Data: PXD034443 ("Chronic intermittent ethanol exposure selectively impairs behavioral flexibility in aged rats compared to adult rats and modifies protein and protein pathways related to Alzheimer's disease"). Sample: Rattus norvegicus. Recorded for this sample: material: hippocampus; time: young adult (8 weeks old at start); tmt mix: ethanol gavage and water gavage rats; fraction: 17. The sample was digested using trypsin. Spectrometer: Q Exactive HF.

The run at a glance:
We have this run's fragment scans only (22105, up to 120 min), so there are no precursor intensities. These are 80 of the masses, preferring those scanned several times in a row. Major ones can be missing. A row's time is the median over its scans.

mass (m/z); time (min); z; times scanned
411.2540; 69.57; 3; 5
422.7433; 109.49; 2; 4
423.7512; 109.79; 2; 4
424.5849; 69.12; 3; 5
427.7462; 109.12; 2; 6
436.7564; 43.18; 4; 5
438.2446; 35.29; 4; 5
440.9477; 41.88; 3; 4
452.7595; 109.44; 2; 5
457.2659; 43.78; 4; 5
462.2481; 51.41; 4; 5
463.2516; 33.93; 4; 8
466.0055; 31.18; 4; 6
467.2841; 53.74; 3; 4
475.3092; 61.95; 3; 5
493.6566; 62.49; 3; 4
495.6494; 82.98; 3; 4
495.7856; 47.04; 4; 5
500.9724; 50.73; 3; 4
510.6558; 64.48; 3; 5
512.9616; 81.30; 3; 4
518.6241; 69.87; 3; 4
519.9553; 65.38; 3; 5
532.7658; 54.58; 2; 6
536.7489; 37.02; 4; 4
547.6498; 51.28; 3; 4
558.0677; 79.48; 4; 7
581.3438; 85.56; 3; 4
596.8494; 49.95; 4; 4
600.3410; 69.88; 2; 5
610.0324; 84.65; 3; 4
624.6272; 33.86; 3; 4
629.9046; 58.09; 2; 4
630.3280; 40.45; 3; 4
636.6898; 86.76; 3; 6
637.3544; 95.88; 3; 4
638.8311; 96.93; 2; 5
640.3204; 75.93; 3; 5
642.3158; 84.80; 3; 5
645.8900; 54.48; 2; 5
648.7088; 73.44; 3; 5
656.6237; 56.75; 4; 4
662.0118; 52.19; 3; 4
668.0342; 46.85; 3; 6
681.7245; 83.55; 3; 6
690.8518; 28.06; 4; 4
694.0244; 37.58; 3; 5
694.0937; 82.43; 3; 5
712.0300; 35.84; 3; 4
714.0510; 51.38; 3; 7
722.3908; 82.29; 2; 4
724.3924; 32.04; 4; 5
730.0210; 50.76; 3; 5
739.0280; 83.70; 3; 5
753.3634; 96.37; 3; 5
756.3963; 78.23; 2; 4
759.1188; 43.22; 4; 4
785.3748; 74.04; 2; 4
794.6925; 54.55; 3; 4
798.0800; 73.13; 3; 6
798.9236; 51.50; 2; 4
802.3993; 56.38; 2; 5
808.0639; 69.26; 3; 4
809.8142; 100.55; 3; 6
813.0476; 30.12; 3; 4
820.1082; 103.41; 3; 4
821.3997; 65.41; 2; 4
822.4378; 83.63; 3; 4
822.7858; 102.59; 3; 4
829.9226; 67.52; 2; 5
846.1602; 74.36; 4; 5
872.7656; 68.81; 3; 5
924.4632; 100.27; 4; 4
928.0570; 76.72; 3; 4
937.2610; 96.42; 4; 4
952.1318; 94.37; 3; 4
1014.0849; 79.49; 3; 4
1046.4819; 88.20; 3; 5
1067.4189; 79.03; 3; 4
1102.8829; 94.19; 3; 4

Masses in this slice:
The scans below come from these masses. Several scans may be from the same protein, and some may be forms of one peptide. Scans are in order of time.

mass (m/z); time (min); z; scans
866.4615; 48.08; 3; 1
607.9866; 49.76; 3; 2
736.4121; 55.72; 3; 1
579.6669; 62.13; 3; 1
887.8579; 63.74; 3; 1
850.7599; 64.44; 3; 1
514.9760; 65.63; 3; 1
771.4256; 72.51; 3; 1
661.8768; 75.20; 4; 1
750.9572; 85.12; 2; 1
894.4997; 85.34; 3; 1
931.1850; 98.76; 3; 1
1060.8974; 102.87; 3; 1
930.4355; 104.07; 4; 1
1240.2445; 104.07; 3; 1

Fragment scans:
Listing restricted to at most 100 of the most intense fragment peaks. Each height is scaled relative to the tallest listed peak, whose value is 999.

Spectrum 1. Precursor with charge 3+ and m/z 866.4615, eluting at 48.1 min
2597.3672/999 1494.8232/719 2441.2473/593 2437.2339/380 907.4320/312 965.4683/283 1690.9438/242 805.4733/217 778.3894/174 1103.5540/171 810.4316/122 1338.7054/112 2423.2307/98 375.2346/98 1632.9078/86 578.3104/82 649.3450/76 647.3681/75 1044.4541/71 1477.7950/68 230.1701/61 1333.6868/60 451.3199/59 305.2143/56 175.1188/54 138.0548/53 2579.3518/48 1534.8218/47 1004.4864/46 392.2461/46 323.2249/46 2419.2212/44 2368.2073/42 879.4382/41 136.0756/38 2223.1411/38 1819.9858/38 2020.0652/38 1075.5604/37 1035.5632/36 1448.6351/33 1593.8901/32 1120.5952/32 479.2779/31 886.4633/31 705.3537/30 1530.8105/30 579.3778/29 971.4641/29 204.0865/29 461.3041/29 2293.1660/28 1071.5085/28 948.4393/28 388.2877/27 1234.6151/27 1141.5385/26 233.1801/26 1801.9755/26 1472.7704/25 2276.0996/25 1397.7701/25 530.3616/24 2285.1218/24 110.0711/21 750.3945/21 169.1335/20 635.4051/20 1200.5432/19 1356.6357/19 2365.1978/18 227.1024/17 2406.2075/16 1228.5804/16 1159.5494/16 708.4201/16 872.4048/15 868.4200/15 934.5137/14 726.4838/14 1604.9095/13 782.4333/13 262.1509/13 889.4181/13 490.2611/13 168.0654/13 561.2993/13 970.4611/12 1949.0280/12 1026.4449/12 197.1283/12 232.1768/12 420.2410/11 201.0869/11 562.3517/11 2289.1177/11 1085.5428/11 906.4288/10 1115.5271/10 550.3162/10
Matches:
1) [TMTpro]-SGEAEEPVPK[TMTpro]PYSQDLSR - 0.99
Protein: Protein bassoon (Bsn, O88778)
Identified fragments: 175.12 y1 +R | 262.15 y2 +S | 375.23 y3 +L | 490.26 y4 +D | 705.35 y6 +SQ | 868.42 y7 +Y | 965.47 y8 +P | 1397.77 y9 +K[TMTpro] | 1494.82 y10 +P | 1593.89 y11 +V | 1690.94 y12 +P | 1819.99 y13 +E | 1949.03 y14 +E | 2020.07 y15 +A | 392.25 b1 +[TMTpro]-S | 578.31 b3 +GE | 649.35 b4 +A | 778.39 b5 +E | 907.43 b6 +E | 1004.49 b7 +P | 1103.55 b8 +V | 1632.91 b10 +PK[TMTpro] | 2223.14 b15 | 948.44 y8-17 | 1477.80 y10-17 | 1801.98 y13-18 | 889.42 b6-18 | 1085.54 b8-18 | 550.32 a3 | 750.39 a5 | 879.44 a6 | 1075.56 a8 | 1604.91 a10 | 2597.37 parent | 169.13 int PV-28 | 197.13 int PV | 201.09 int EA | 227.10 int EP | 530.36 int PK[TMTpro] | 726.48 int PVPK[TMTpro] | 136.08 imm(Y) | 305.21 intact tag

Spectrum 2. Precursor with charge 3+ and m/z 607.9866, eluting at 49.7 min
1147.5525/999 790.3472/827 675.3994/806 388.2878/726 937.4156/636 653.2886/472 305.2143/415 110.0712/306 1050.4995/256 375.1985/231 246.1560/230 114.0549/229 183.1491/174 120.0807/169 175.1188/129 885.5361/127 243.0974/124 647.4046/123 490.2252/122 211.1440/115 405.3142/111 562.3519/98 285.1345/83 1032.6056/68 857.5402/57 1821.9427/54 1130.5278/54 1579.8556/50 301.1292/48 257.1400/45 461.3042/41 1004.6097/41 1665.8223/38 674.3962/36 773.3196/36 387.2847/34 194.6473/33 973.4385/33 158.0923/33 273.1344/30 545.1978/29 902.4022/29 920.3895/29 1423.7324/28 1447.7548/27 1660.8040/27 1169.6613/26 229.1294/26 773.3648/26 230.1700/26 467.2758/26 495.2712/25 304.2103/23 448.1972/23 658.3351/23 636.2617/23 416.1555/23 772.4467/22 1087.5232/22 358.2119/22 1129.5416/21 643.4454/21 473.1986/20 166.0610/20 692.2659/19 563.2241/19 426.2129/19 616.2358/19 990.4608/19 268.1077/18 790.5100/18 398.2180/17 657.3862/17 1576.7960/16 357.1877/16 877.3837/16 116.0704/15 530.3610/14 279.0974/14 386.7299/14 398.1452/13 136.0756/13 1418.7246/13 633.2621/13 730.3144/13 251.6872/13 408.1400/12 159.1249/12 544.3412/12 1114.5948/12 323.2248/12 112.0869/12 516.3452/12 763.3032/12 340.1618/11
Matches:
1) [Acetyl]-AEK[TMTpro]PLFHYDEAR - 0.99
Protein: Glutathione S-transferase A6 (Gsta6, Q6AXY0)
Identified fragments: 175.12 y1 +R | 246.16 y2 +A | 375.20 y3 +E | 490.23 y4 +D | 653.29 y5 +Y | 790.35 y6 +H | 937.42 y7 +F | 1050.50 y8 +L | 1147.55 y9 +P | 1579.86 y10 +K[TMTpro] | 114.05 b1 +[Acetyl]-A | 243.10 b2 +E | 675.40 b3 +K[TMTpro] | 772.45 b4 +P | 386.73 b4^2 | 885.54 b5 +L | 1032.61 b6 +F | 1169.66 b7 +H | 1447.75 b9 +YD | 1576.80 b10 +E | 158.09 y1-17 | 229.13 y2-17 | 357.19 y3-18 | 473.20 y4-17 | 636.26 y5-17 | 773.32 y6-17 | 920.39 y7-17 | 1129.54 y9-18 | 1130.53 y9-17 | 657.39 b3-18 | 647.40 a3 | 857.54 a5 | 1004.61 a6 | 1821.94 parent | 183.15 int PL-28 | 211.14 int PL | 257.14 int FH-28 | 273.13 int HY-28 | 279.10 int YD | 285.13 int FH | 301.13 int HY | 358.21 int PLF | 398.22 int LFH | 408.14 int YDE | 416.16 int HYD | 448.20 int FHY | 495.27 int PLFH | 530.36 int K[TMTpro]P | 544.34 int EK[TMTpro]-18 | 545.20 int HYDE | 562.35 int EK[TMTpro] | 563.22 int FHYD | 643.45 int K[TMTpro]PL | 658.34 int PLFHY | 773.36 int PLFHYD | 790.51 int K[TMTpro]PLF | 110.07 imm(H) | 112.09 imm(R-17) | 120.08 imm(F) | 136.08 imm(Y) | 305.21 intact tag

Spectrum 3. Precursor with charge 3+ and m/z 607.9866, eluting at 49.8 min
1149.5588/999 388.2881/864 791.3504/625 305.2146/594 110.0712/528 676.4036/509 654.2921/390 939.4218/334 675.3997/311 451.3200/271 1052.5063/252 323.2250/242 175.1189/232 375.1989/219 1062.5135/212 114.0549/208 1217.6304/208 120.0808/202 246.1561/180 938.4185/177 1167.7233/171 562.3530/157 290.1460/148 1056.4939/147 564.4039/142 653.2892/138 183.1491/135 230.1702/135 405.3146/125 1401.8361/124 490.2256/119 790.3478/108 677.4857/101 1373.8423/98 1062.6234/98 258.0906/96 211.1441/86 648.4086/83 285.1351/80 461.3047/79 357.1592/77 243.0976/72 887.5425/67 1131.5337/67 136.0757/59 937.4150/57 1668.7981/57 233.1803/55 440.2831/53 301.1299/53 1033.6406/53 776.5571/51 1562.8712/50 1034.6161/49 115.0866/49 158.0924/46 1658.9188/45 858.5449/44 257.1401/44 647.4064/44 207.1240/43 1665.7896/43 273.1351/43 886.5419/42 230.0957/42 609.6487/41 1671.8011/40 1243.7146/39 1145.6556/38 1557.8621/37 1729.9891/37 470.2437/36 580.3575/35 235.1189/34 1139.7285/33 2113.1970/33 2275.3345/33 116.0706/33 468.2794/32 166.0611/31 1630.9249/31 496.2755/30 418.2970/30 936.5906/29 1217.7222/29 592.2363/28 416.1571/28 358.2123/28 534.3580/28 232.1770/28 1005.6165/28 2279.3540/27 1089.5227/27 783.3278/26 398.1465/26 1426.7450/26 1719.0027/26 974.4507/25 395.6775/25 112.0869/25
Same precursor as scan 2 and at about the same time. Shared peaks include scan 2's b3, y1, y2, y3, y4, y5, y6 and y7.
Matches:
1) [Acetyl]-AEK[TMTpro]PLFHYDEAR - 0.99
Protein: Glutathione S-transferase A6 (Gsta6, Q6AXY0)
Identified fragments: 175.12 y1 +R | 246.16 y2 +A | 375.20 y3 +E | 490.23 y4 +D | 653.29 y5 +Y | 790.35 y6 +H | 395.68 y6^2 | 937.42 y7 +F | 114.05 b1 +[Acetyl]-A | 243.10 b2 +E | 675.40 b3 +K[TMTpro] | 158.09 y1-17 | 647.41 a3 | 358.21 int PLF | 416.16 int HYD | 110.07 imm(H) | 112.09 imm(R-17) | 120.08 imm(F) | 136.08 imm(Y) | 305.21 intact tag

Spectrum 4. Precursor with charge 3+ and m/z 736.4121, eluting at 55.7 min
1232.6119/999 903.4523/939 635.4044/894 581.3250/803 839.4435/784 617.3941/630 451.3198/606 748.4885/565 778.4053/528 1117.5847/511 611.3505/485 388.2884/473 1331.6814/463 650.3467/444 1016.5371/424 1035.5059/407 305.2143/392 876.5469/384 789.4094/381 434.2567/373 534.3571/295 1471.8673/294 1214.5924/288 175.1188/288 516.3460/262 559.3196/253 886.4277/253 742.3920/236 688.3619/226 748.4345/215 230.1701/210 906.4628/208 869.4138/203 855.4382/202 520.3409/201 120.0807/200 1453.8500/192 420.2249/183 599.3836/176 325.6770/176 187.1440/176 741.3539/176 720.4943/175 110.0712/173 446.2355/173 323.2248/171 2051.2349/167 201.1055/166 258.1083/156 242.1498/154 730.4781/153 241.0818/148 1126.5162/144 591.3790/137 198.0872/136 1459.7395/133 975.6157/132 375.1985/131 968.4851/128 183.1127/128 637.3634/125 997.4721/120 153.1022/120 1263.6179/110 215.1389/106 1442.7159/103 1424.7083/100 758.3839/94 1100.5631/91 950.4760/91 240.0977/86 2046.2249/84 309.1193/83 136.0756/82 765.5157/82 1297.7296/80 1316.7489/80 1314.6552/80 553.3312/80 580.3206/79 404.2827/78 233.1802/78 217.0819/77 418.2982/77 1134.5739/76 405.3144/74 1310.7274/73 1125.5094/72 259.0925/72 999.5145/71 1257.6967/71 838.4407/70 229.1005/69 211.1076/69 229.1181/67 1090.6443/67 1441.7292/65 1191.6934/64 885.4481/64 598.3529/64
Matches:
1) K[TMTpro]TTLQVDTLNTELAAER - 0.98
Protein: Myosin-10 (Myh10, Q9JLT0)
Identified fragments: 175.12 y1 +R | 375.20 y3 +AE | 446.24 y4 +A | 559.32 y5 +L | 688.36 y6 +E | 789.41 y7 +T | 903.45 y8 +N | 1016.54 y9 +L | 1117.58 y10 +T | 1232.61 y11 +D | 1331.68 y12 +V | 1459.74 y13 +Q | 534.36 b2 +K[TMTpro]T | 635.40 b3 +T | 748.49 b4 +L | 876.55 b5 +Q | 975.62 b6 +V | 1090.64 b7 +D | 1191.69 b8 +T | 885.45 y8-18 | 886.43 y8-17 | 999.51 y9-17 | 1100.56 y10-17 | 1214.59 y11-18 | 1314.66 y12-17 | 1441.73 y13-18 | 1442.72 y13-17 | 778.41 y14-17^2 | 516.35 b2-18 | 617.39 b3-18 | 730.48 b4-18 | 405.31 a1 | 720.49 a4 | 187.14 int TL-28 | 215.14 int TL | 217.08 int DT | 242.15 int LQ | 305.21 intact tag

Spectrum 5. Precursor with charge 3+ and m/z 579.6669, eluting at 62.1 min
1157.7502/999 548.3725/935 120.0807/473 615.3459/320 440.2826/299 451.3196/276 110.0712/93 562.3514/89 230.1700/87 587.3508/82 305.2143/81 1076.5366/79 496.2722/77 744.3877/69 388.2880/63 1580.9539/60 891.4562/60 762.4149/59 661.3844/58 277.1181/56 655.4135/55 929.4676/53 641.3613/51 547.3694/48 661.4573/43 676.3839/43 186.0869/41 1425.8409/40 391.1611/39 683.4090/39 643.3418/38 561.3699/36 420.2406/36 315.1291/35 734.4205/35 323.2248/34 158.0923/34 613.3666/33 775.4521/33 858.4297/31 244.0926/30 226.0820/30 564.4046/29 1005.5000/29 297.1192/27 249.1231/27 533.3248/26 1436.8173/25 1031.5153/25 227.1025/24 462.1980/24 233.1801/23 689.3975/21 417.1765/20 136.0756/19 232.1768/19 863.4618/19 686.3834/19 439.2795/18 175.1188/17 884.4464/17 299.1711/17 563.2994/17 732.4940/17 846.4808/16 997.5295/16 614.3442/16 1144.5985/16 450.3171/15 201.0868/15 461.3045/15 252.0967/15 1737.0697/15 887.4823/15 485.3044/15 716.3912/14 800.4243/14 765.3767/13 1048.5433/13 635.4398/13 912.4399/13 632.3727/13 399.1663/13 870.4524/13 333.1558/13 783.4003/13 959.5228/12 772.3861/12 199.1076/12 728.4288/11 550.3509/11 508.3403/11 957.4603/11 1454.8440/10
Matches:
1) [TMTpro]-FYFENALPK[TMTpro] - 0.99
Protein: Calcium/calmodulin-dependent protein kinase type II subunit delta (Camk2d, P15791)
Identified fragments: 451.32 y1 +K[TMTpro] | 548.37 y2 +P | 661.46 y3 +L | 732.49 y4 +A | 615.35 b2 +[TMTpro]-FY | 762.41 b3 +F | 891.46 b4 +E | 1005.50 b5 +N | 1076.54 b6 +A | 587.35 a2 | 734.42 a3 | 863.46 a4 | 1048.54 a6 | 158.09 int NA-28 | 186.09 int NA | 226.08 int EN-18 | 244.09 int EN | 249.12 int FE-28 | 277.12 int FE | 297.12 int ENA-18 | 299.17 int NAL | 315.13 int ENA | 391.16 int FEN | 462.20 int FENA | 120.08 imm(F) | 136.08 imm(Y) | 305.21 intact tag

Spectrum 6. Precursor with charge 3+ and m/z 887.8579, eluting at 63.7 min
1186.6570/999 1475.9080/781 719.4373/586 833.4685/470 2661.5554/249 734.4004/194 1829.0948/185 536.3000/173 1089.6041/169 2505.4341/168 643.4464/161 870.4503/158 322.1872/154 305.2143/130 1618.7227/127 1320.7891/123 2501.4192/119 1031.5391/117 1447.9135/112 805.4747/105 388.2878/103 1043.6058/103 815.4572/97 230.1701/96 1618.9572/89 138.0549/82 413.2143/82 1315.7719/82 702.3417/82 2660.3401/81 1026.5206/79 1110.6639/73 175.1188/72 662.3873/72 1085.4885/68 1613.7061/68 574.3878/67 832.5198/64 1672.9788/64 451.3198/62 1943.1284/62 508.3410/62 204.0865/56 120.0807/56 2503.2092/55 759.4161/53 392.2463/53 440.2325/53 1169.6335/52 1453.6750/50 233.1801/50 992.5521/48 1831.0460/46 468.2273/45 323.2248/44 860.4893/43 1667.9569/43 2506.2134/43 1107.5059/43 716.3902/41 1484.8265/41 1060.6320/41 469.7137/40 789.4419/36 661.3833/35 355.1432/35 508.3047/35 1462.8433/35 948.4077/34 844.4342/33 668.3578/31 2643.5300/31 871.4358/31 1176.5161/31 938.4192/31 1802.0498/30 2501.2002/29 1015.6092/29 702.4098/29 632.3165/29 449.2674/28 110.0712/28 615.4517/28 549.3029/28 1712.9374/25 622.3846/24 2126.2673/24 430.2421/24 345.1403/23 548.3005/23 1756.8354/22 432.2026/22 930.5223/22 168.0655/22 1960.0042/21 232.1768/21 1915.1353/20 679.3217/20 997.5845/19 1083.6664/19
Matches:
1) [TMTpro]-SGSPTVPIK[TMTpro]PPC[Carbamidomethyl]IPNGK[TMTpro] - 0.99
Protein: Calcium/calmodulin-dependent protein kinase type II subunit delta (Camk2d, P15791)
Identified fragments: 451.32 y1 +K[TMTpro] | 508.34 y2 +G | 622.38 y3 +N | 719.44 y4 +P | 832.52 y5 +I | 992.55 y6 +C[Carbamidomethyl] | 1089.60 y7 +P | 1186.66 y8 +P | 1618.96 y9 +K[TMTpro] | 1829.09 y11 +PI | 2126.27 y14 +PTV | 392.25 b1 +[TMTpro]-S | 449.27 b2 +G | 536.30 b3 +S | 734.40 b5 +PT | 833.47 b6 +V | 930.52 b7 +P | 1043.61 b8 +I | 1475.91 b9 +K[TMTpro] | 1943.13 b13 | 702.41 y4-17 | 1169.63 y8-17 | 716.39 b5-18 | 815.46 b6-18 | 508.30 a3 | 805.47 a6 | 1015.61 a8 | 1447.91 a9 | 1915.14 a13 | 2661.56 parent | 355.14 int PPC[Carbamidomethyl] | 468.23 int PPC[Carbamidomethyl]I | 643.45 int PIK[TMTpro] | 679.32 int PPC[Carbamidomethyl]IPN | 997.58 int PIK[TMTpro]PPC[Carbamidomethyl] | 305.21 intact tag

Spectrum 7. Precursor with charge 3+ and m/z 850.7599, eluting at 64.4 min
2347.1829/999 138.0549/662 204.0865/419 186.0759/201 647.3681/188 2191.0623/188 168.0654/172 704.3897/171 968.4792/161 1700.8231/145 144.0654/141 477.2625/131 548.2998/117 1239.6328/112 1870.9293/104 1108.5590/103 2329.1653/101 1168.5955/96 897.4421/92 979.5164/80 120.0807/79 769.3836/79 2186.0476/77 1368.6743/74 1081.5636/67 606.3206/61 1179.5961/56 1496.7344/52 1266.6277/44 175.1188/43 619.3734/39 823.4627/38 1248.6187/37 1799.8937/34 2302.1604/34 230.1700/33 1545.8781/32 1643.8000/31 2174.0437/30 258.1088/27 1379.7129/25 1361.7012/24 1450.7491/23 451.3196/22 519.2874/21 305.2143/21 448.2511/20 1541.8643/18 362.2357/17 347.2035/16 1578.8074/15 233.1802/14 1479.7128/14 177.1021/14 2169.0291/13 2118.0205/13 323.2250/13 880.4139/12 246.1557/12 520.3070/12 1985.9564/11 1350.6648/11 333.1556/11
Matches:
1) [TMTpro]-GDAVGFQEASLAQYSATTAR, carrying O-linked sugar of composition HexNAc1 (+203.079 Da) at an undetermined site - 0.90
Protein: Protein bassoon (Bsn, O88778)
Identified fragments: 175.12 y1 +R | 246.16 y2 +A | 347.20 y3 +T | 448.25 y4 +T | 519.29 y5 +A | 606.32 y6 +S | 769.38 y7 +Y | 897.44 y8 +Q | 968.48 y9 +A | 1081.56 y10 +L | 1168.60 y11 +S | 1239.63 y12 +A | 1368.67 y13 +E | 1496.73 y14 +Q | 1643.80 y15 +F | 1700.82 y16 +G | 1799.89 y17 +V | 1870.93 y18 +A | 1985.96 y19 +D | 362.24 b1 +[TMTpro]-G | 477.26 b2 +D | 548.30 b3 +A | 647.37 b4 +V | 704.39 b5 +G | 979.52 b7 +FQ | 1108.56 b8 +E | 1179.60 b9 +A | 1266.63 b10 +S | 1379.71 b11 +L | 1450.75 b12 +A | 1578.81 b13 +Q | 880.41 y8-17 | 1350.66 y13-18 | 1479.71 y14-17 | 1248.62 b10-18 | 1361.70 b11-18 | 520.31 a3 | 619.37 a4 | 138.05 HexNAc fragment oxonium | 144.07 HexNAc fragment oxonium | 168.07 HexNAc-2H2O oxonium | 186.08 HexNAc-H2O oxonium | 204.09 HexNAc oxonium | 2347.18 Y0 | 258.11 int QE | 333.16 int GFQ | 120.08 imm(F) | 305.21 intact tag

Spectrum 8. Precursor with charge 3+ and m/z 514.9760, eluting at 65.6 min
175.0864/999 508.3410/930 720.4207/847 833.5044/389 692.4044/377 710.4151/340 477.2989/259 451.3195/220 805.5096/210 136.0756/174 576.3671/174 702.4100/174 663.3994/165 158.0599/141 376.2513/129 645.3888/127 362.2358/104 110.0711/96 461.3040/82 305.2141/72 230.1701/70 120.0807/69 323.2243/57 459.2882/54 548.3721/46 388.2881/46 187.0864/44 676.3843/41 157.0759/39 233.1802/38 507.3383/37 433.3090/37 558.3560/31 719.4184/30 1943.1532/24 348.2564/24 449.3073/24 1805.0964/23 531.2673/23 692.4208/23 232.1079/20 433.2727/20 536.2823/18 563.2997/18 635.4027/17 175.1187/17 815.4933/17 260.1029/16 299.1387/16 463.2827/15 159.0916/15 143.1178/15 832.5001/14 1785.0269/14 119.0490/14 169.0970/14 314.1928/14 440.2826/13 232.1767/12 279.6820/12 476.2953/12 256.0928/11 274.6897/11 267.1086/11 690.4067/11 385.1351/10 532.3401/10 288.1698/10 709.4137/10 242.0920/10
Matches:
1) [TMTpro]-ATVSGLW[Oxidation]GK[TMTpro] - 0.90
Protein: Hemoglobin subunit beta-2 (P11517) (or a close relative)
Identified fragments: 451.32 y1 +K[TMTpro] | 508.34 y2 +G | 710.42 y3 +W[Oxidation] | 376.25 b1 +[TMTpro]-A | 477.30 b2 +T | 576.37 b3 +V | 663.40 b4 +S | 720.42 b5 +G | 833.50 b6 +L | 433.31 y1-18 | 692.40 y3-18 | 459.29 b2-18 | 558.36 b3-18 | 645.39 b4-18 | 702.41 b5-18 | 815.49 b6-18 | 348.26 a1 | 449.31 a2 | 548.37 a3 | 635.40 a4 | 692.42 a5 | 805.51 a6 | 232.11 int W[Oxidation]G-28 | 260.10 int W[Oxidation]G | 159.09 imm(W) | 305.21 intact tag

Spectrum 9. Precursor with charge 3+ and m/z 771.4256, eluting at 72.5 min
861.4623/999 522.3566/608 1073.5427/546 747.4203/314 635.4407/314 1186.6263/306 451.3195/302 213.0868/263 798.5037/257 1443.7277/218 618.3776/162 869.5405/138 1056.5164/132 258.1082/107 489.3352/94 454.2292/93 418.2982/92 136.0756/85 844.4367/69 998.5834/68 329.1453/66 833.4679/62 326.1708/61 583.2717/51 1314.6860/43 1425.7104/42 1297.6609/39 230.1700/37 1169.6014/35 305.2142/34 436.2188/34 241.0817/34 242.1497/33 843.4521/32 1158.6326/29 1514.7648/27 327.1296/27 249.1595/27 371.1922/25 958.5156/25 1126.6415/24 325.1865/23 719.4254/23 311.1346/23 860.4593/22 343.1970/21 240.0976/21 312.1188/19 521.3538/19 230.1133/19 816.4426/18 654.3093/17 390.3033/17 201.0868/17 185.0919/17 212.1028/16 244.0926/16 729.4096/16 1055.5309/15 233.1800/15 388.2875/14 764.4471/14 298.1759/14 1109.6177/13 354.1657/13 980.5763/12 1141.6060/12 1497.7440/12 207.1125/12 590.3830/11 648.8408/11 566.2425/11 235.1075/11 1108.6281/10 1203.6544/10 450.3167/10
Matches:
1) [TMTpro]-LAEENPDLQEAYIAK[TMTpro] - 0.99
Protein: Ganglioside-induced differentiation-associated protein 1 (Gdap1, D4A5X7)
Identified fragments: 451.32 y1 +K[TMTpro] | 522.36 y2 +A | 635.44 y3 +I | 798.50 y4 +Y | 869.54 y5 +A | 998.58 y6 +E | 1126.64 y7 +Q | 418.30 b1 +[TMTpro]-L | 489.34 b2 +A | 618.38 b3 +E | 747.42 b4 +E | 861.46 b5 +N | 958.52 b6 +P | 1073.54 b7 +D | 1186.63 b8 +L | 1314.69 b9 +Q | 1443.73 b10 +E | 1514.76 b11 +A | 980.58 y6-18 | 1108.63 y7-18 | 1109.62 y7-17 | 729.41 b4-18 | 843.45 b5-18 | 844.44 b5-17 | 1055.53 b7-18 | 1056.52 b7-17 | 1169.60 b8-17 | 1297.66 b9-17 | 1425.71 b10-18 | 1497.74 b11-17 | 390.30 a1 | 590.38 a3 | 719.43 a4 | 833.47 a5 | 1158.63 a8 | 185.09 int PD-28 | 201.09 int AE | 207.11 int AY-28 | 212.10 int NP | 213.09 int PD | 230.11 int QE-28 | 235.11 int AY | 240.10 int QE-18 | 242.15 int LQ | 244.09 int EN | 258.11 int QE | 311.13 int QEA-18 | 326.17 int PDL | 327.13 int NPD | 329.15 int QEA | 371.19 int LQE | 454.23 int PDLQ | 583.27 int PDLQE | 654.31 int PDLQEA | 136.08 imm(Y) | 305.21 intact tag

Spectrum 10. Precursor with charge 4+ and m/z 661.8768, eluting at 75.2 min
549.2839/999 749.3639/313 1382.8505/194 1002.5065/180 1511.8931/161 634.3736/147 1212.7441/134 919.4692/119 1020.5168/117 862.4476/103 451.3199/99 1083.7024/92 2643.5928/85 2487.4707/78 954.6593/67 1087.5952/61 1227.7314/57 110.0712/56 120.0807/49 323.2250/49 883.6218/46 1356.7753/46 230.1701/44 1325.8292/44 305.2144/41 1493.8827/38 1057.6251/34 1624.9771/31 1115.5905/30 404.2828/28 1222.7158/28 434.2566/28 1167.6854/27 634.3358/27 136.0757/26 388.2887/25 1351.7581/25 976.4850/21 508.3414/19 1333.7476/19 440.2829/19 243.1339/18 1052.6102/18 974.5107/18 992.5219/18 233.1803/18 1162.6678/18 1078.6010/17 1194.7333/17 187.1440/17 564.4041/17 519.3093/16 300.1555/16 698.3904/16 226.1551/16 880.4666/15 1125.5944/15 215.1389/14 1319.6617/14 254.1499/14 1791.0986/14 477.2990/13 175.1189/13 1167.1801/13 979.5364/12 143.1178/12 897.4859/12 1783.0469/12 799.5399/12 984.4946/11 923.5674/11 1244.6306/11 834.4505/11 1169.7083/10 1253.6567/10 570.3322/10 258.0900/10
Matches:
1) [TMTpro]-VDDDLGTIEGLEEAK[TMTpro]K[TMTpro] - 0.99
Protein: Myosin-10 (Myh10, Q9JLT0)
Identified fragments: 451.32 y1 +K[TMTpro] | 883.62 y2 +K[TMTpro] | 954.66 y3 +A | 1083.70 y4 +E | 1212.74 y5 +E | 1325.83 y6 +L | 1382.85 y7 +G | 1511.89 y8 +E | 1624.98 y9 +I | 1783.05 y11 +GT | 404.28 b1 +[TMTpro]-V | 519.31 b2 +D | 634.34 b3 +D | 749.36 b4 +D | 862.45 b5 +L | 919.47 b6 +G | 1020.52 b7 +T | 1319.66 b10 +IEG | 1194.73 y5-18 | 1493.88 y8-18 | 1002.51 b7-18 | 1115.59 b8-18 | 1244.63 b9-18 | 834.45 a5 | 992.52 a7 | 187.14 int TI-28 | 215.14 int TI | 243.13 int IE | 300.16 int IEG | 305.21 intact tag

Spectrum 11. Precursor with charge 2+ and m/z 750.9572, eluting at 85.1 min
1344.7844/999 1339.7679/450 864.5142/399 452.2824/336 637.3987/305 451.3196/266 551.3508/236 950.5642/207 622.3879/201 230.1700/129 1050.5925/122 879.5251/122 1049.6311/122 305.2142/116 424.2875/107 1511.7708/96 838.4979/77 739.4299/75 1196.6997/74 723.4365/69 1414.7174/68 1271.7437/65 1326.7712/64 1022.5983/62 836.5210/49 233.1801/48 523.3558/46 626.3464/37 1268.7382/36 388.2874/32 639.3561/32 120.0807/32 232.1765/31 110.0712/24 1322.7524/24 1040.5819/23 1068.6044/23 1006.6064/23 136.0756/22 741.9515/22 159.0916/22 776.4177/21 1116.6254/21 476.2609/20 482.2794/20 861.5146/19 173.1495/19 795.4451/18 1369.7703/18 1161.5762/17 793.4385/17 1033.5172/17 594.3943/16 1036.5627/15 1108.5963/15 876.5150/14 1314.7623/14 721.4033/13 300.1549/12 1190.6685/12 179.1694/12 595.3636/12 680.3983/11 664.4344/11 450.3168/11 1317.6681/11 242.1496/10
Matches:
1) [TMTpro]-FVAELWK[TMTpro] - 0.98
Protein: Myosin-10 (Myh10, Q9JLT0)
Identified fragments: 451.32 y1 +K[TMTpro] | 637.40 y2 +W | 879.53 y4 +EL | 950.56 y5 +A | 1049.63 y6 +V | 452.28 b1 +[TMTpro]-F | 551.35 b2 +V | 622.39 b3 +A | 864.51 b5 +EL | 1050.59 b6 +W | 861.51 y4-18 | 424.29 a1 | 523.36 a2 | 594.39 a3 | 836.52 a5 | 1022.60 a6 | 741.95 parent-18^2 | 300.15 int VAE | 120.08 imm(F) | 159.09 imm(W) | 305.21 intact tag

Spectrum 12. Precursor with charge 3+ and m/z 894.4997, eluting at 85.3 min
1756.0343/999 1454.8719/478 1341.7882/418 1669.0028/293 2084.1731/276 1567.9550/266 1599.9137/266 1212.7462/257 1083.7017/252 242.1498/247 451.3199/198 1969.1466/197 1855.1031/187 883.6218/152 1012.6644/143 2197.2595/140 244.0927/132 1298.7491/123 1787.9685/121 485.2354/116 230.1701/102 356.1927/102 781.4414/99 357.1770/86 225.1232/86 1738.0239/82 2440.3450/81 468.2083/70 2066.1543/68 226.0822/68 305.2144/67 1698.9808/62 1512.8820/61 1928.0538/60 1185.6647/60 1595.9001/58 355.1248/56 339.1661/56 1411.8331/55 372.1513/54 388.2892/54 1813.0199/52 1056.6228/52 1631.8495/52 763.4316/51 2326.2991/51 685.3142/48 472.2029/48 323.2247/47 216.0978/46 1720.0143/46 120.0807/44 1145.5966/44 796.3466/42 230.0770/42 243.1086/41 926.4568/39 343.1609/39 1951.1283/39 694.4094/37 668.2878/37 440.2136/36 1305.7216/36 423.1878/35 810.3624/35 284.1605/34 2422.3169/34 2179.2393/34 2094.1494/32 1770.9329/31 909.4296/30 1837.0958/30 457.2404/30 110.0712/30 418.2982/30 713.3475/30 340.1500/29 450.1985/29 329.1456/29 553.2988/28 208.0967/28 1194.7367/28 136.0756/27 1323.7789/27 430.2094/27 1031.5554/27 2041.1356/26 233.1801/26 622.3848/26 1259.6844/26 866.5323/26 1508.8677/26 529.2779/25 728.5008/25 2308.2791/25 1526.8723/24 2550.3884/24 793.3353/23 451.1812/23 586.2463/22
Matches:
1) LQNELDNVSTLLEEAEK[TMTpro]K[TMTpro] - 0.99
Protein: Myosin-10 (Myh10, Q9JLT0)
Identified fragments: 451.32 y1 +K[TMTpro] | 883.62 y2 +K[TMTpro] | 1012.66 y3 +E | 1083.70 y4 +A | 1212.75 y5 +E | 1341.79 y6 +E | 1454.87 y7 +L | 1567.96 y8 +L | 1669.00 y9 +T | 1756.03 y10 +S | 1855.10 y11 +V | 1969.15 y12 +N | 2084.17 y13 +D | 2197.26 y14 +L | 2326.30 y15 +E | 2440.35 y16 +N | 242.15 b2 +LQ | 356.19 b3 +N | 485.24 b4 +E | 713.35 b6 +LD | 926.46 b8 +NV | 1194.74 y5-18 | 1323.78 y6-18 | 1738.02 y10-18 | 1837.10 y11-18 | 1951.13 y12-18 | 2066.15 y13-18 | 2179.24 y14-18 | 2308.28 y15-18 | 2422.32 y16-18 | 2550.39 y17-18 | 225.12 b2-17 | 339.17 b3-17 | 468.21 b4-17 | 810.36 b7-17 | 909.43 b8-17 | 457.24 a4 | 216.10 int NE-28 | 226.08 int NE-18 | 230.08 int DN | 243.11 int QN | 244.09 int NE | 329.15 int DNV | 343.16 int LDN | 357.18 int NEL | 372.15 int QNE | 472.20 int NELD | 305.21 intact tag

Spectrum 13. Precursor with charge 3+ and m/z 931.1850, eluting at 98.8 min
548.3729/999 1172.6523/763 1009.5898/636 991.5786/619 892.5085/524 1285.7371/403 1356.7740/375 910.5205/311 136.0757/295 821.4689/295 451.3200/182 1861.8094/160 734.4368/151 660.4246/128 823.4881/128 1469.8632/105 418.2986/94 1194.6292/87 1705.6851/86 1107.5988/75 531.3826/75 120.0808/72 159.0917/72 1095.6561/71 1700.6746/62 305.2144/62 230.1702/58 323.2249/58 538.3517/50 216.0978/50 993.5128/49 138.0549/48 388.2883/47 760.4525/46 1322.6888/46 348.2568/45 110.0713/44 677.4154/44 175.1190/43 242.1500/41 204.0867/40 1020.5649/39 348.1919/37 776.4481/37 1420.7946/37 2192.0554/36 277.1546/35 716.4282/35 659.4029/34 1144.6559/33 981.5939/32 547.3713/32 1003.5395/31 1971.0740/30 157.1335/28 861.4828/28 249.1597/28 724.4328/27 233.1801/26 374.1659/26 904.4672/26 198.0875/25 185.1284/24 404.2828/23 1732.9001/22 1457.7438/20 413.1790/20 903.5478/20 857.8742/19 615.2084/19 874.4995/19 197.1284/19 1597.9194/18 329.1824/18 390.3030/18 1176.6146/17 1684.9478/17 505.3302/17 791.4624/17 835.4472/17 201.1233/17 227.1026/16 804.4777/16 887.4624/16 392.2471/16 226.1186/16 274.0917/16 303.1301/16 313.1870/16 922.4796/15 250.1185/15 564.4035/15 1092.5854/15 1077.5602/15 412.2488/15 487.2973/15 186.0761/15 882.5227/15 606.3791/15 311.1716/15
Matches:
1) [TMTpro]-IIEYSVYLAIQSSQASGEPK[TMTpro] - 0.99
Protein: Host cell factor 1 (Hcfc1, D3ZN95)
Identified fragments: 451.32 y1 +K[TMTpro] | 548.37 y2 +P | 677.42 y3 +E | 734.44 y4 +G | 821.47 y5 +S | 892.51 y6 +A | 1020.56 y7 +Q | 1107.60 y8 +S | 1194.63 y9 +S | 1322.69 y10 +Q | 418.30 b1 +[TMTpro]-I | 531.38 b2 +I | 660.42 b3 +E | 823.49 b4 +Y | 910.52 b5 +S | 1009.59 b6 +V | 1172.65 b7 +Y | 1285.74 b8 +L | 1356.77 b9 +A | 1469.86 b10 +I | 1597.92 b11 +Q | 1684.95 b12 +S | 1971.07 b15 +SQA | 659.40 y3-18 | 716.43 y4-18 | 874.50 y6-18 | 1003.54 y7-17 | 1176.61 y9-18 | 991.58 b6-18 | 390.30 a1 | 882.52 a5 | 981.59 a6 | 1144.66 a7 | 157.13 int LA-28 | 185.13 int LA | 198.09 int QS-18 | 216.10 int QS | 227.10 int EP | 242.15 int IQ | 249.16 int YL-28 | 277.15 int YL | 303.13 int QSS | 311.17 int IQS-18 | 313.19 int AIQ | 329.18 int IQS | 348.19 int YLA | 374.17 int SSQA | 136.08 imm(Y) | 305.21 intact tag

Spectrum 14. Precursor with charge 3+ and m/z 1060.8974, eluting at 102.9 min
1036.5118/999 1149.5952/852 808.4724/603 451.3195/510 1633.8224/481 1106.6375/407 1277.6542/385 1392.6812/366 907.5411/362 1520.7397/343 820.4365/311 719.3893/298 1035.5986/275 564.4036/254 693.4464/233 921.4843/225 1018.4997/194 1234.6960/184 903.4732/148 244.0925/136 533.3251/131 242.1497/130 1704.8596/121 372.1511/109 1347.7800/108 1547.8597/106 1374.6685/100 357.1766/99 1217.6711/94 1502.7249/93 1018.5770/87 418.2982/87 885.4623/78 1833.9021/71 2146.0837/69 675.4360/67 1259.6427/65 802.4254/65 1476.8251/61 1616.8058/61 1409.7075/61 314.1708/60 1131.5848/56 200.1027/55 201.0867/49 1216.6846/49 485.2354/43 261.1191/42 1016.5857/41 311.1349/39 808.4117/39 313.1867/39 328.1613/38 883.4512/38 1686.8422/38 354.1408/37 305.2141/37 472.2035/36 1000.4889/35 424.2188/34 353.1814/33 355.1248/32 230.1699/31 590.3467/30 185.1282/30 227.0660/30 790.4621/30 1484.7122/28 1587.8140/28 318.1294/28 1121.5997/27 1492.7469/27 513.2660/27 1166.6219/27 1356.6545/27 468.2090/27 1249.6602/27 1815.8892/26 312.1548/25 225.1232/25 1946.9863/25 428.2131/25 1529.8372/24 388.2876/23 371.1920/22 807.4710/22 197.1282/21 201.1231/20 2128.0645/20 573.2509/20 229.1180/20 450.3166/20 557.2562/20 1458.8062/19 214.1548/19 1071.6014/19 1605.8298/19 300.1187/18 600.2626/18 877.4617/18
Matches:
1) [TMTpro]-LDGETTDLQDQIAELQAQVDELK[TMTpro] - 0.99
Protein: Myosin-10 (Myh10, Q9JLT0)
Identified fragments: 451.32 y1 +K[TMTpro] | 564.40 y2 +L | 693.45 y3 +E | 808.47 y4 +D | 907.54 y5 +V | 1035.60 y6 +Q | 1106.64 y7 +A | 1234.70 y8 +Q | 1347.78 y9 +L | 1476.83 y10 +E | 1547.86 y11 +A | 883.45 y21^3 | 418.30 b1 +[TMTpro]-L | 533.33 b2 +D | 590.35 b3 +G | 719.39 b4 +E | 820.44 b5 +T | 921.48 b6 +T | 1036.51 b7 +D | 1149.60 b8 +L | 1277.65 b9 +Q | 1392.68 b10 +D | 1520.74 b11 +Q | 1633.82 b12 +I | 1704.86 b13 +A | 1833.90 b14 +E | 1946.99 b15 +L | 2146.08 b17 +QA | 675.44 y3-18 | 790.46 y4-18 | 1018.58 y6-17 | 1216.68 y8-18 | 1217.67 y8-17 | 1458.81 y10-18 | 1529.84 y11-18 | 1121.60 y17-18^2 | 802.43 b5-18 | 903.47 b6-18 | 1018.50 b7-18 | 1131.58 b8-18 | 1259.64 b9-18 | 1374.67 b10-18 | 1502.72 b11-18 | 1616.81 b12-17 | 1686.84 b13-18 | 1815.89 b14-18 | 2128.06 b17-18 | 1249.66 a9 | 1492.75 a11 | 1605.83 a12 | 185.13 int IA | 200.10 int QA | 201.09 int AE | 201.12 int DL-28 | 214.15 int LQ-28 | 229.12 int DL | 242.15 int LQ | 244.09 int QD | 300.12 int TTD-18 | 313.19 int QIA | 314.17 int IAE | 318.13 int TTD | 328.16 int QAQ | 353.18 int ELQ-18 | 357.18 int DLQ | 371.19 int ELQ | 372.15 int QDQ | 428.21 int DQIA | 472.20 int DLQD | 485.24 int LQDQ | 305.21 intact tag

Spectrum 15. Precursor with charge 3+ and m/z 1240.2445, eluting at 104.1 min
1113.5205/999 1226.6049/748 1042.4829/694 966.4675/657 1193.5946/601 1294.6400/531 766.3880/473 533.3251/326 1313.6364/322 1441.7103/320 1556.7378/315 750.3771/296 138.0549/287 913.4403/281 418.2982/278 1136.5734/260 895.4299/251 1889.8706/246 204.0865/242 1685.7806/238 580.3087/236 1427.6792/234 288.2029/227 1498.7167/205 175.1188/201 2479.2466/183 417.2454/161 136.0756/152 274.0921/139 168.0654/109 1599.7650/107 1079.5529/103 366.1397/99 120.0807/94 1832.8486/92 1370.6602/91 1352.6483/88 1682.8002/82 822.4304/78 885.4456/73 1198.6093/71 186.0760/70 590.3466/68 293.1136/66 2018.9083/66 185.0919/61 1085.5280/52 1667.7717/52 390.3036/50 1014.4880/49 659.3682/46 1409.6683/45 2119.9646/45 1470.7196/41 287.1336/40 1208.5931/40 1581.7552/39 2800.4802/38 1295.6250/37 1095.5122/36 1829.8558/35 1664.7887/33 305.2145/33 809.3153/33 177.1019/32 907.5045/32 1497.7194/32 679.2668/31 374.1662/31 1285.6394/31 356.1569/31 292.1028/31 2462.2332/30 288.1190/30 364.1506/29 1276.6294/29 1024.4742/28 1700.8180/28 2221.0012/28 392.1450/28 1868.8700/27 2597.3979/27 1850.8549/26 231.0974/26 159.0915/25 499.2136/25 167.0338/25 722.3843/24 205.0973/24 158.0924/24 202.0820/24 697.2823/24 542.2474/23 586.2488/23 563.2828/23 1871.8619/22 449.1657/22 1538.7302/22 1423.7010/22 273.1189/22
Matches:
1) [TMTpro]-IN[Deamidated]GC[Carbamidomethyl]YEALSGGATTEGFEDFTGGIAEWYELR - 0.99
Protein: Calpain-2 catalytic subunit (Capn2, Q07009)
Identified fragments: 175.12 y1 +R | 288.20 y2 +L | 417.25 y3 +E | 580.31 y4 +Y | 766.39 y5 +W | 895.43 y6 +E | 966.47 y7 +A | 1079.55 y8 +I | 1136.57 y9 +G | 1193.59 y10 +G | 1294.64 y11 +T | 1441.71 y12 +F | 1556.74 y13 +D | 1685.78 y14 +E | 1832.85 y15 +F | 1889.87 y16 +G | 2018.91 y17 +E | 2119.96 y18 +T | 2221.00 y19 +T | 418.30 b1 +[TMTpro]-I | 533.33 b2 +N[Deamidated] | 590.35 b3 +G | 750.38 b4 +C[Carbamidomethyl] | 913.44 b5 +Y | 1042.48 b6 +E | 1113.52 b7 +A | 1226.60 b8 +L | 1313.64 b9 +S | 1370.66 b10 +G | 1427.68 b11 +G | 1498.72 b12 +A | 1599.77 b13 +T | 1700.82 b14 +T | 1829.86 b15 +E | 158.09 y1-17 | 563.28 y4-17 | 1276.63 y11-18 | 1423.70 y12-18 | 1538.73 y13-18 | 1667.77 y14-18 | 1871.86 y16-18 | 1024.47 b6-18 | 1095.51 b7-18 | 1208.59 b8-18 | 1295.63 b9-18 | 1352.65 b10-18 | 1409.67 b11-18 | 1581.76 b13-18 | 1682.80 b14-18 | 1868.87 b16-18 | 390.30 a1 | 722.38 a4 | 885.45 a5 | 1014.49 a6 | 1085.53 a7 | 1198.61 a8 | 1285.64 a9 | 1470.72 a12 | 177.10 int GF-28 | 202.08 int SGG | 205.10 int GF | 231.10 int TE | 273.12 int SGGA | 287.13 int GGAT | 288.12 int TEG | 293.11 int YE | 364.15 int YEA | 392.15 int FED | 449.17 int GFED | 120.08 imm(F) | 136.08 imm(Y) | 159.09 imm(W) | 305.21 intact tag

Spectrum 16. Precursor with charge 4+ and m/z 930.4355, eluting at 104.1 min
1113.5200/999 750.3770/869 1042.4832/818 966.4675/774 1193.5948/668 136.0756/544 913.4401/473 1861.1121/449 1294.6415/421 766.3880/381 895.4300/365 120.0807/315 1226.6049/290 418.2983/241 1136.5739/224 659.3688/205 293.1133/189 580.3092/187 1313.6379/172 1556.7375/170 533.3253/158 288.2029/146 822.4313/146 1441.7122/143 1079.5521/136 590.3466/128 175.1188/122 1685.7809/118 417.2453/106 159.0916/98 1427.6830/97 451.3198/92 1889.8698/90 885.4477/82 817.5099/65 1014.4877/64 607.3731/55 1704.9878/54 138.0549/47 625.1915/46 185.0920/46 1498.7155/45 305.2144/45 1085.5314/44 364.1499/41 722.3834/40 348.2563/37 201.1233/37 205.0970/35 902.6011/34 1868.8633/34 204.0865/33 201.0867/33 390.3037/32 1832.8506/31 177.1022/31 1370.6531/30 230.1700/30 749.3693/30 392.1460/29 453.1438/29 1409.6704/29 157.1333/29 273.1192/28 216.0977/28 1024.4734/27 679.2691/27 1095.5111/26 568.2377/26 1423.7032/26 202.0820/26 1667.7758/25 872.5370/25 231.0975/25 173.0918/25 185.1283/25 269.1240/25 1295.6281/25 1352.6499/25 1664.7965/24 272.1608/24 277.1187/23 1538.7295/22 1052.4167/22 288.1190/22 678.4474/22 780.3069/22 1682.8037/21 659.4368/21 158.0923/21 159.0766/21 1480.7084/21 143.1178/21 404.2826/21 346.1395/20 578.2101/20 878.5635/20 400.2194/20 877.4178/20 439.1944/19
Same neutral mass as scan 15, at another charge and at about the same time. Shared peaks include that scan's y9, y10, y11, y12, y13, y14, y15 and y16.
Matches:
1) [TMTpro]-IN[Deamidated]GC[Carbamidomethyl]YEALSGGATTEGFEDFTGGIAEWYELR - 0.99
Protein: Calpain-2 catalytic subunit (Capn2, Q07009)
Identified fragments: 175.12 y1 +R | 288.20 y2 +L | 417.25 y3 +E | 580.31 y4 +Y | 766.39 y5 +W | 895.43 y6 +E | 966.47 y7 +A | 1079.55 y8 +I | 1136.57 y9 +G | 1193.59 y10 +G | 1294.64 y11 +T | 1441.71 y12 +F | 1556.74 y13 +D | 1685.78 y14 +E | 1832.85 y15 +F | 1889.87 y16 +G | 418.30 b1 +[TMTpro]-I | 533.33 b2 +N[Deamidated] | 590.35 b3 +G | 750.38 b4 +C[Carbamidomethyl] | 913.44 b5 +Y | 1042.48 b6 +E | 1113.52 b7 +A | 1226.60 b8 +L | 1313.64 b9 +S | 1370.65 b10 +G | 1427.68 b11 +G | 1498.72 b12 +A | 158.09 y1-17 | 400.22 y3-17 | 877.42 y6-18 | 1423.70 y12-18 | 1538.73 y13-18 | 1667.78 y14-18 | 1024.47 b6-18 | 1095.51 b7-18 | 1295.63 b9-18 | 1352.65 b10-18 | 1409.67 b11-18 | 1480.71 b12-18 | 1682.80 b14-18 | 1868.86 b16-18 | 390.30 a1 | 722.38 a4 | 885.45 a5 | 1014.49 a6 | 1085.53 a7 | 157.13 int AL-28 | 159.08 int TG | 173.09 int AT | 177.10 int GF-28 | 185.13 int AL | 201.09 int EA | 201.12 int LS | 202.08 int SGG | 205.10 int GF | 216.10 int TGG | 231.10 int TE | 272.16 int ALS | 273.12 int SGGA | 277.12 int FE | 288.12 int TEG | 293.11 int YE | 346.14 int YEA-18 | 364.15 int YEA | 392.15 int FED | 453.14 int C[Carbamidomethyl]YE | 120.08 imm(F) | 136.08 imm(Y) | 159.09 imm(W) | 305.21 intact tag

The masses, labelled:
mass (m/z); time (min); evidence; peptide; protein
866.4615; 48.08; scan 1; [TMTpro]-SGEAEEPVPK[TMTpro]PYSQDLSR; Bsn
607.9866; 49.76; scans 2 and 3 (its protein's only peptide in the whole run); [Acetyl]-AEK[TMTpro]PLFHYDEAR; Gsta6 (rests on one peptide)
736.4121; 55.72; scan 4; K[TMTpro]TTLQVDTLNTELAAER; Myh10
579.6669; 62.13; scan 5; [TMTpro]-FYFENALPK[TMTpro]; Camk2d
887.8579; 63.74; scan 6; [TMTpro]-SGSPTVPIK[TMTpro]PPC[Carbamidomethyl]IPNGK[TMTpro]; Camk2d
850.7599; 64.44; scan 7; [TMTpro]-GDAVGFQEASLAQYSATTAR with O-linked sugar of composition HexNAc1 (+203.079 Da) (unlocalised); Bsn
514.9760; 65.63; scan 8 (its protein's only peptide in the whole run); [TMTpro]-ATVSGLW[Oxidation]GK[TMTpro]; Hemoglobin subunit beta-2 (P11517) (or a close relative) (rests on one peptide)
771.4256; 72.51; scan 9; [TMTpro]-LAEENPDLQEAYIAK[TMTpro]; Gdap1
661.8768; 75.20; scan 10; [TMTpro]-VDDDLGTIEGLEEAK[TMTpro]K[TMTpro]; Myh10
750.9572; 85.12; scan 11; [TMTpro]-FVAELWK[TMTpro]; Myh10
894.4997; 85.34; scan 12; LQNELDNVSTLLEEAEK[TMTpro]K[TMTpro]; Myh10
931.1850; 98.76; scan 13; [TMTpro]-IIEYSVYLAIQSSQASGEPK[TMTpro]; Hcfc1
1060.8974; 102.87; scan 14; [TMTpro]-LDGETTDLQDQIAELQAQVDELK[TMTpro]; Myh10
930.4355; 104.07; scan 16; [TMTpro]-IN[Deamidated]GC[Carbamidomethyl]YEALSGGATTEGFEDFTGGIAEWYELR; Capn2
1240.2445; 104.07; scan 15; [TMTpro]-IN[Deamidated]GC[Carbamidomethyl]YEALSGGATTEGFEDFTGGIAEWYELR; Capn2

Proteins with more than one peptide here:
- Scans 1 and 7: 2 peptides of Protein bassoon (Bsn, O88778). These scans cover residues 655-672 and 2070-2089 of its 3938 residues.
- Scans 4, 10, 11, 12 and 14: 5 peptides of Myosin-10 (Myh10, Q9JLT0). These scans cover residues 614-620, 1060-1082, 1285-1302, 1380-1395 and 1761-1777 of its 1976 residues.
- Scans 5 and 6: 2 peptides of Calcium/calmodulin-dependent protein kinase type II subunit delta (Camk2d, P15791). These scans cover residues 431-439 and 504-520 of its 533 residues.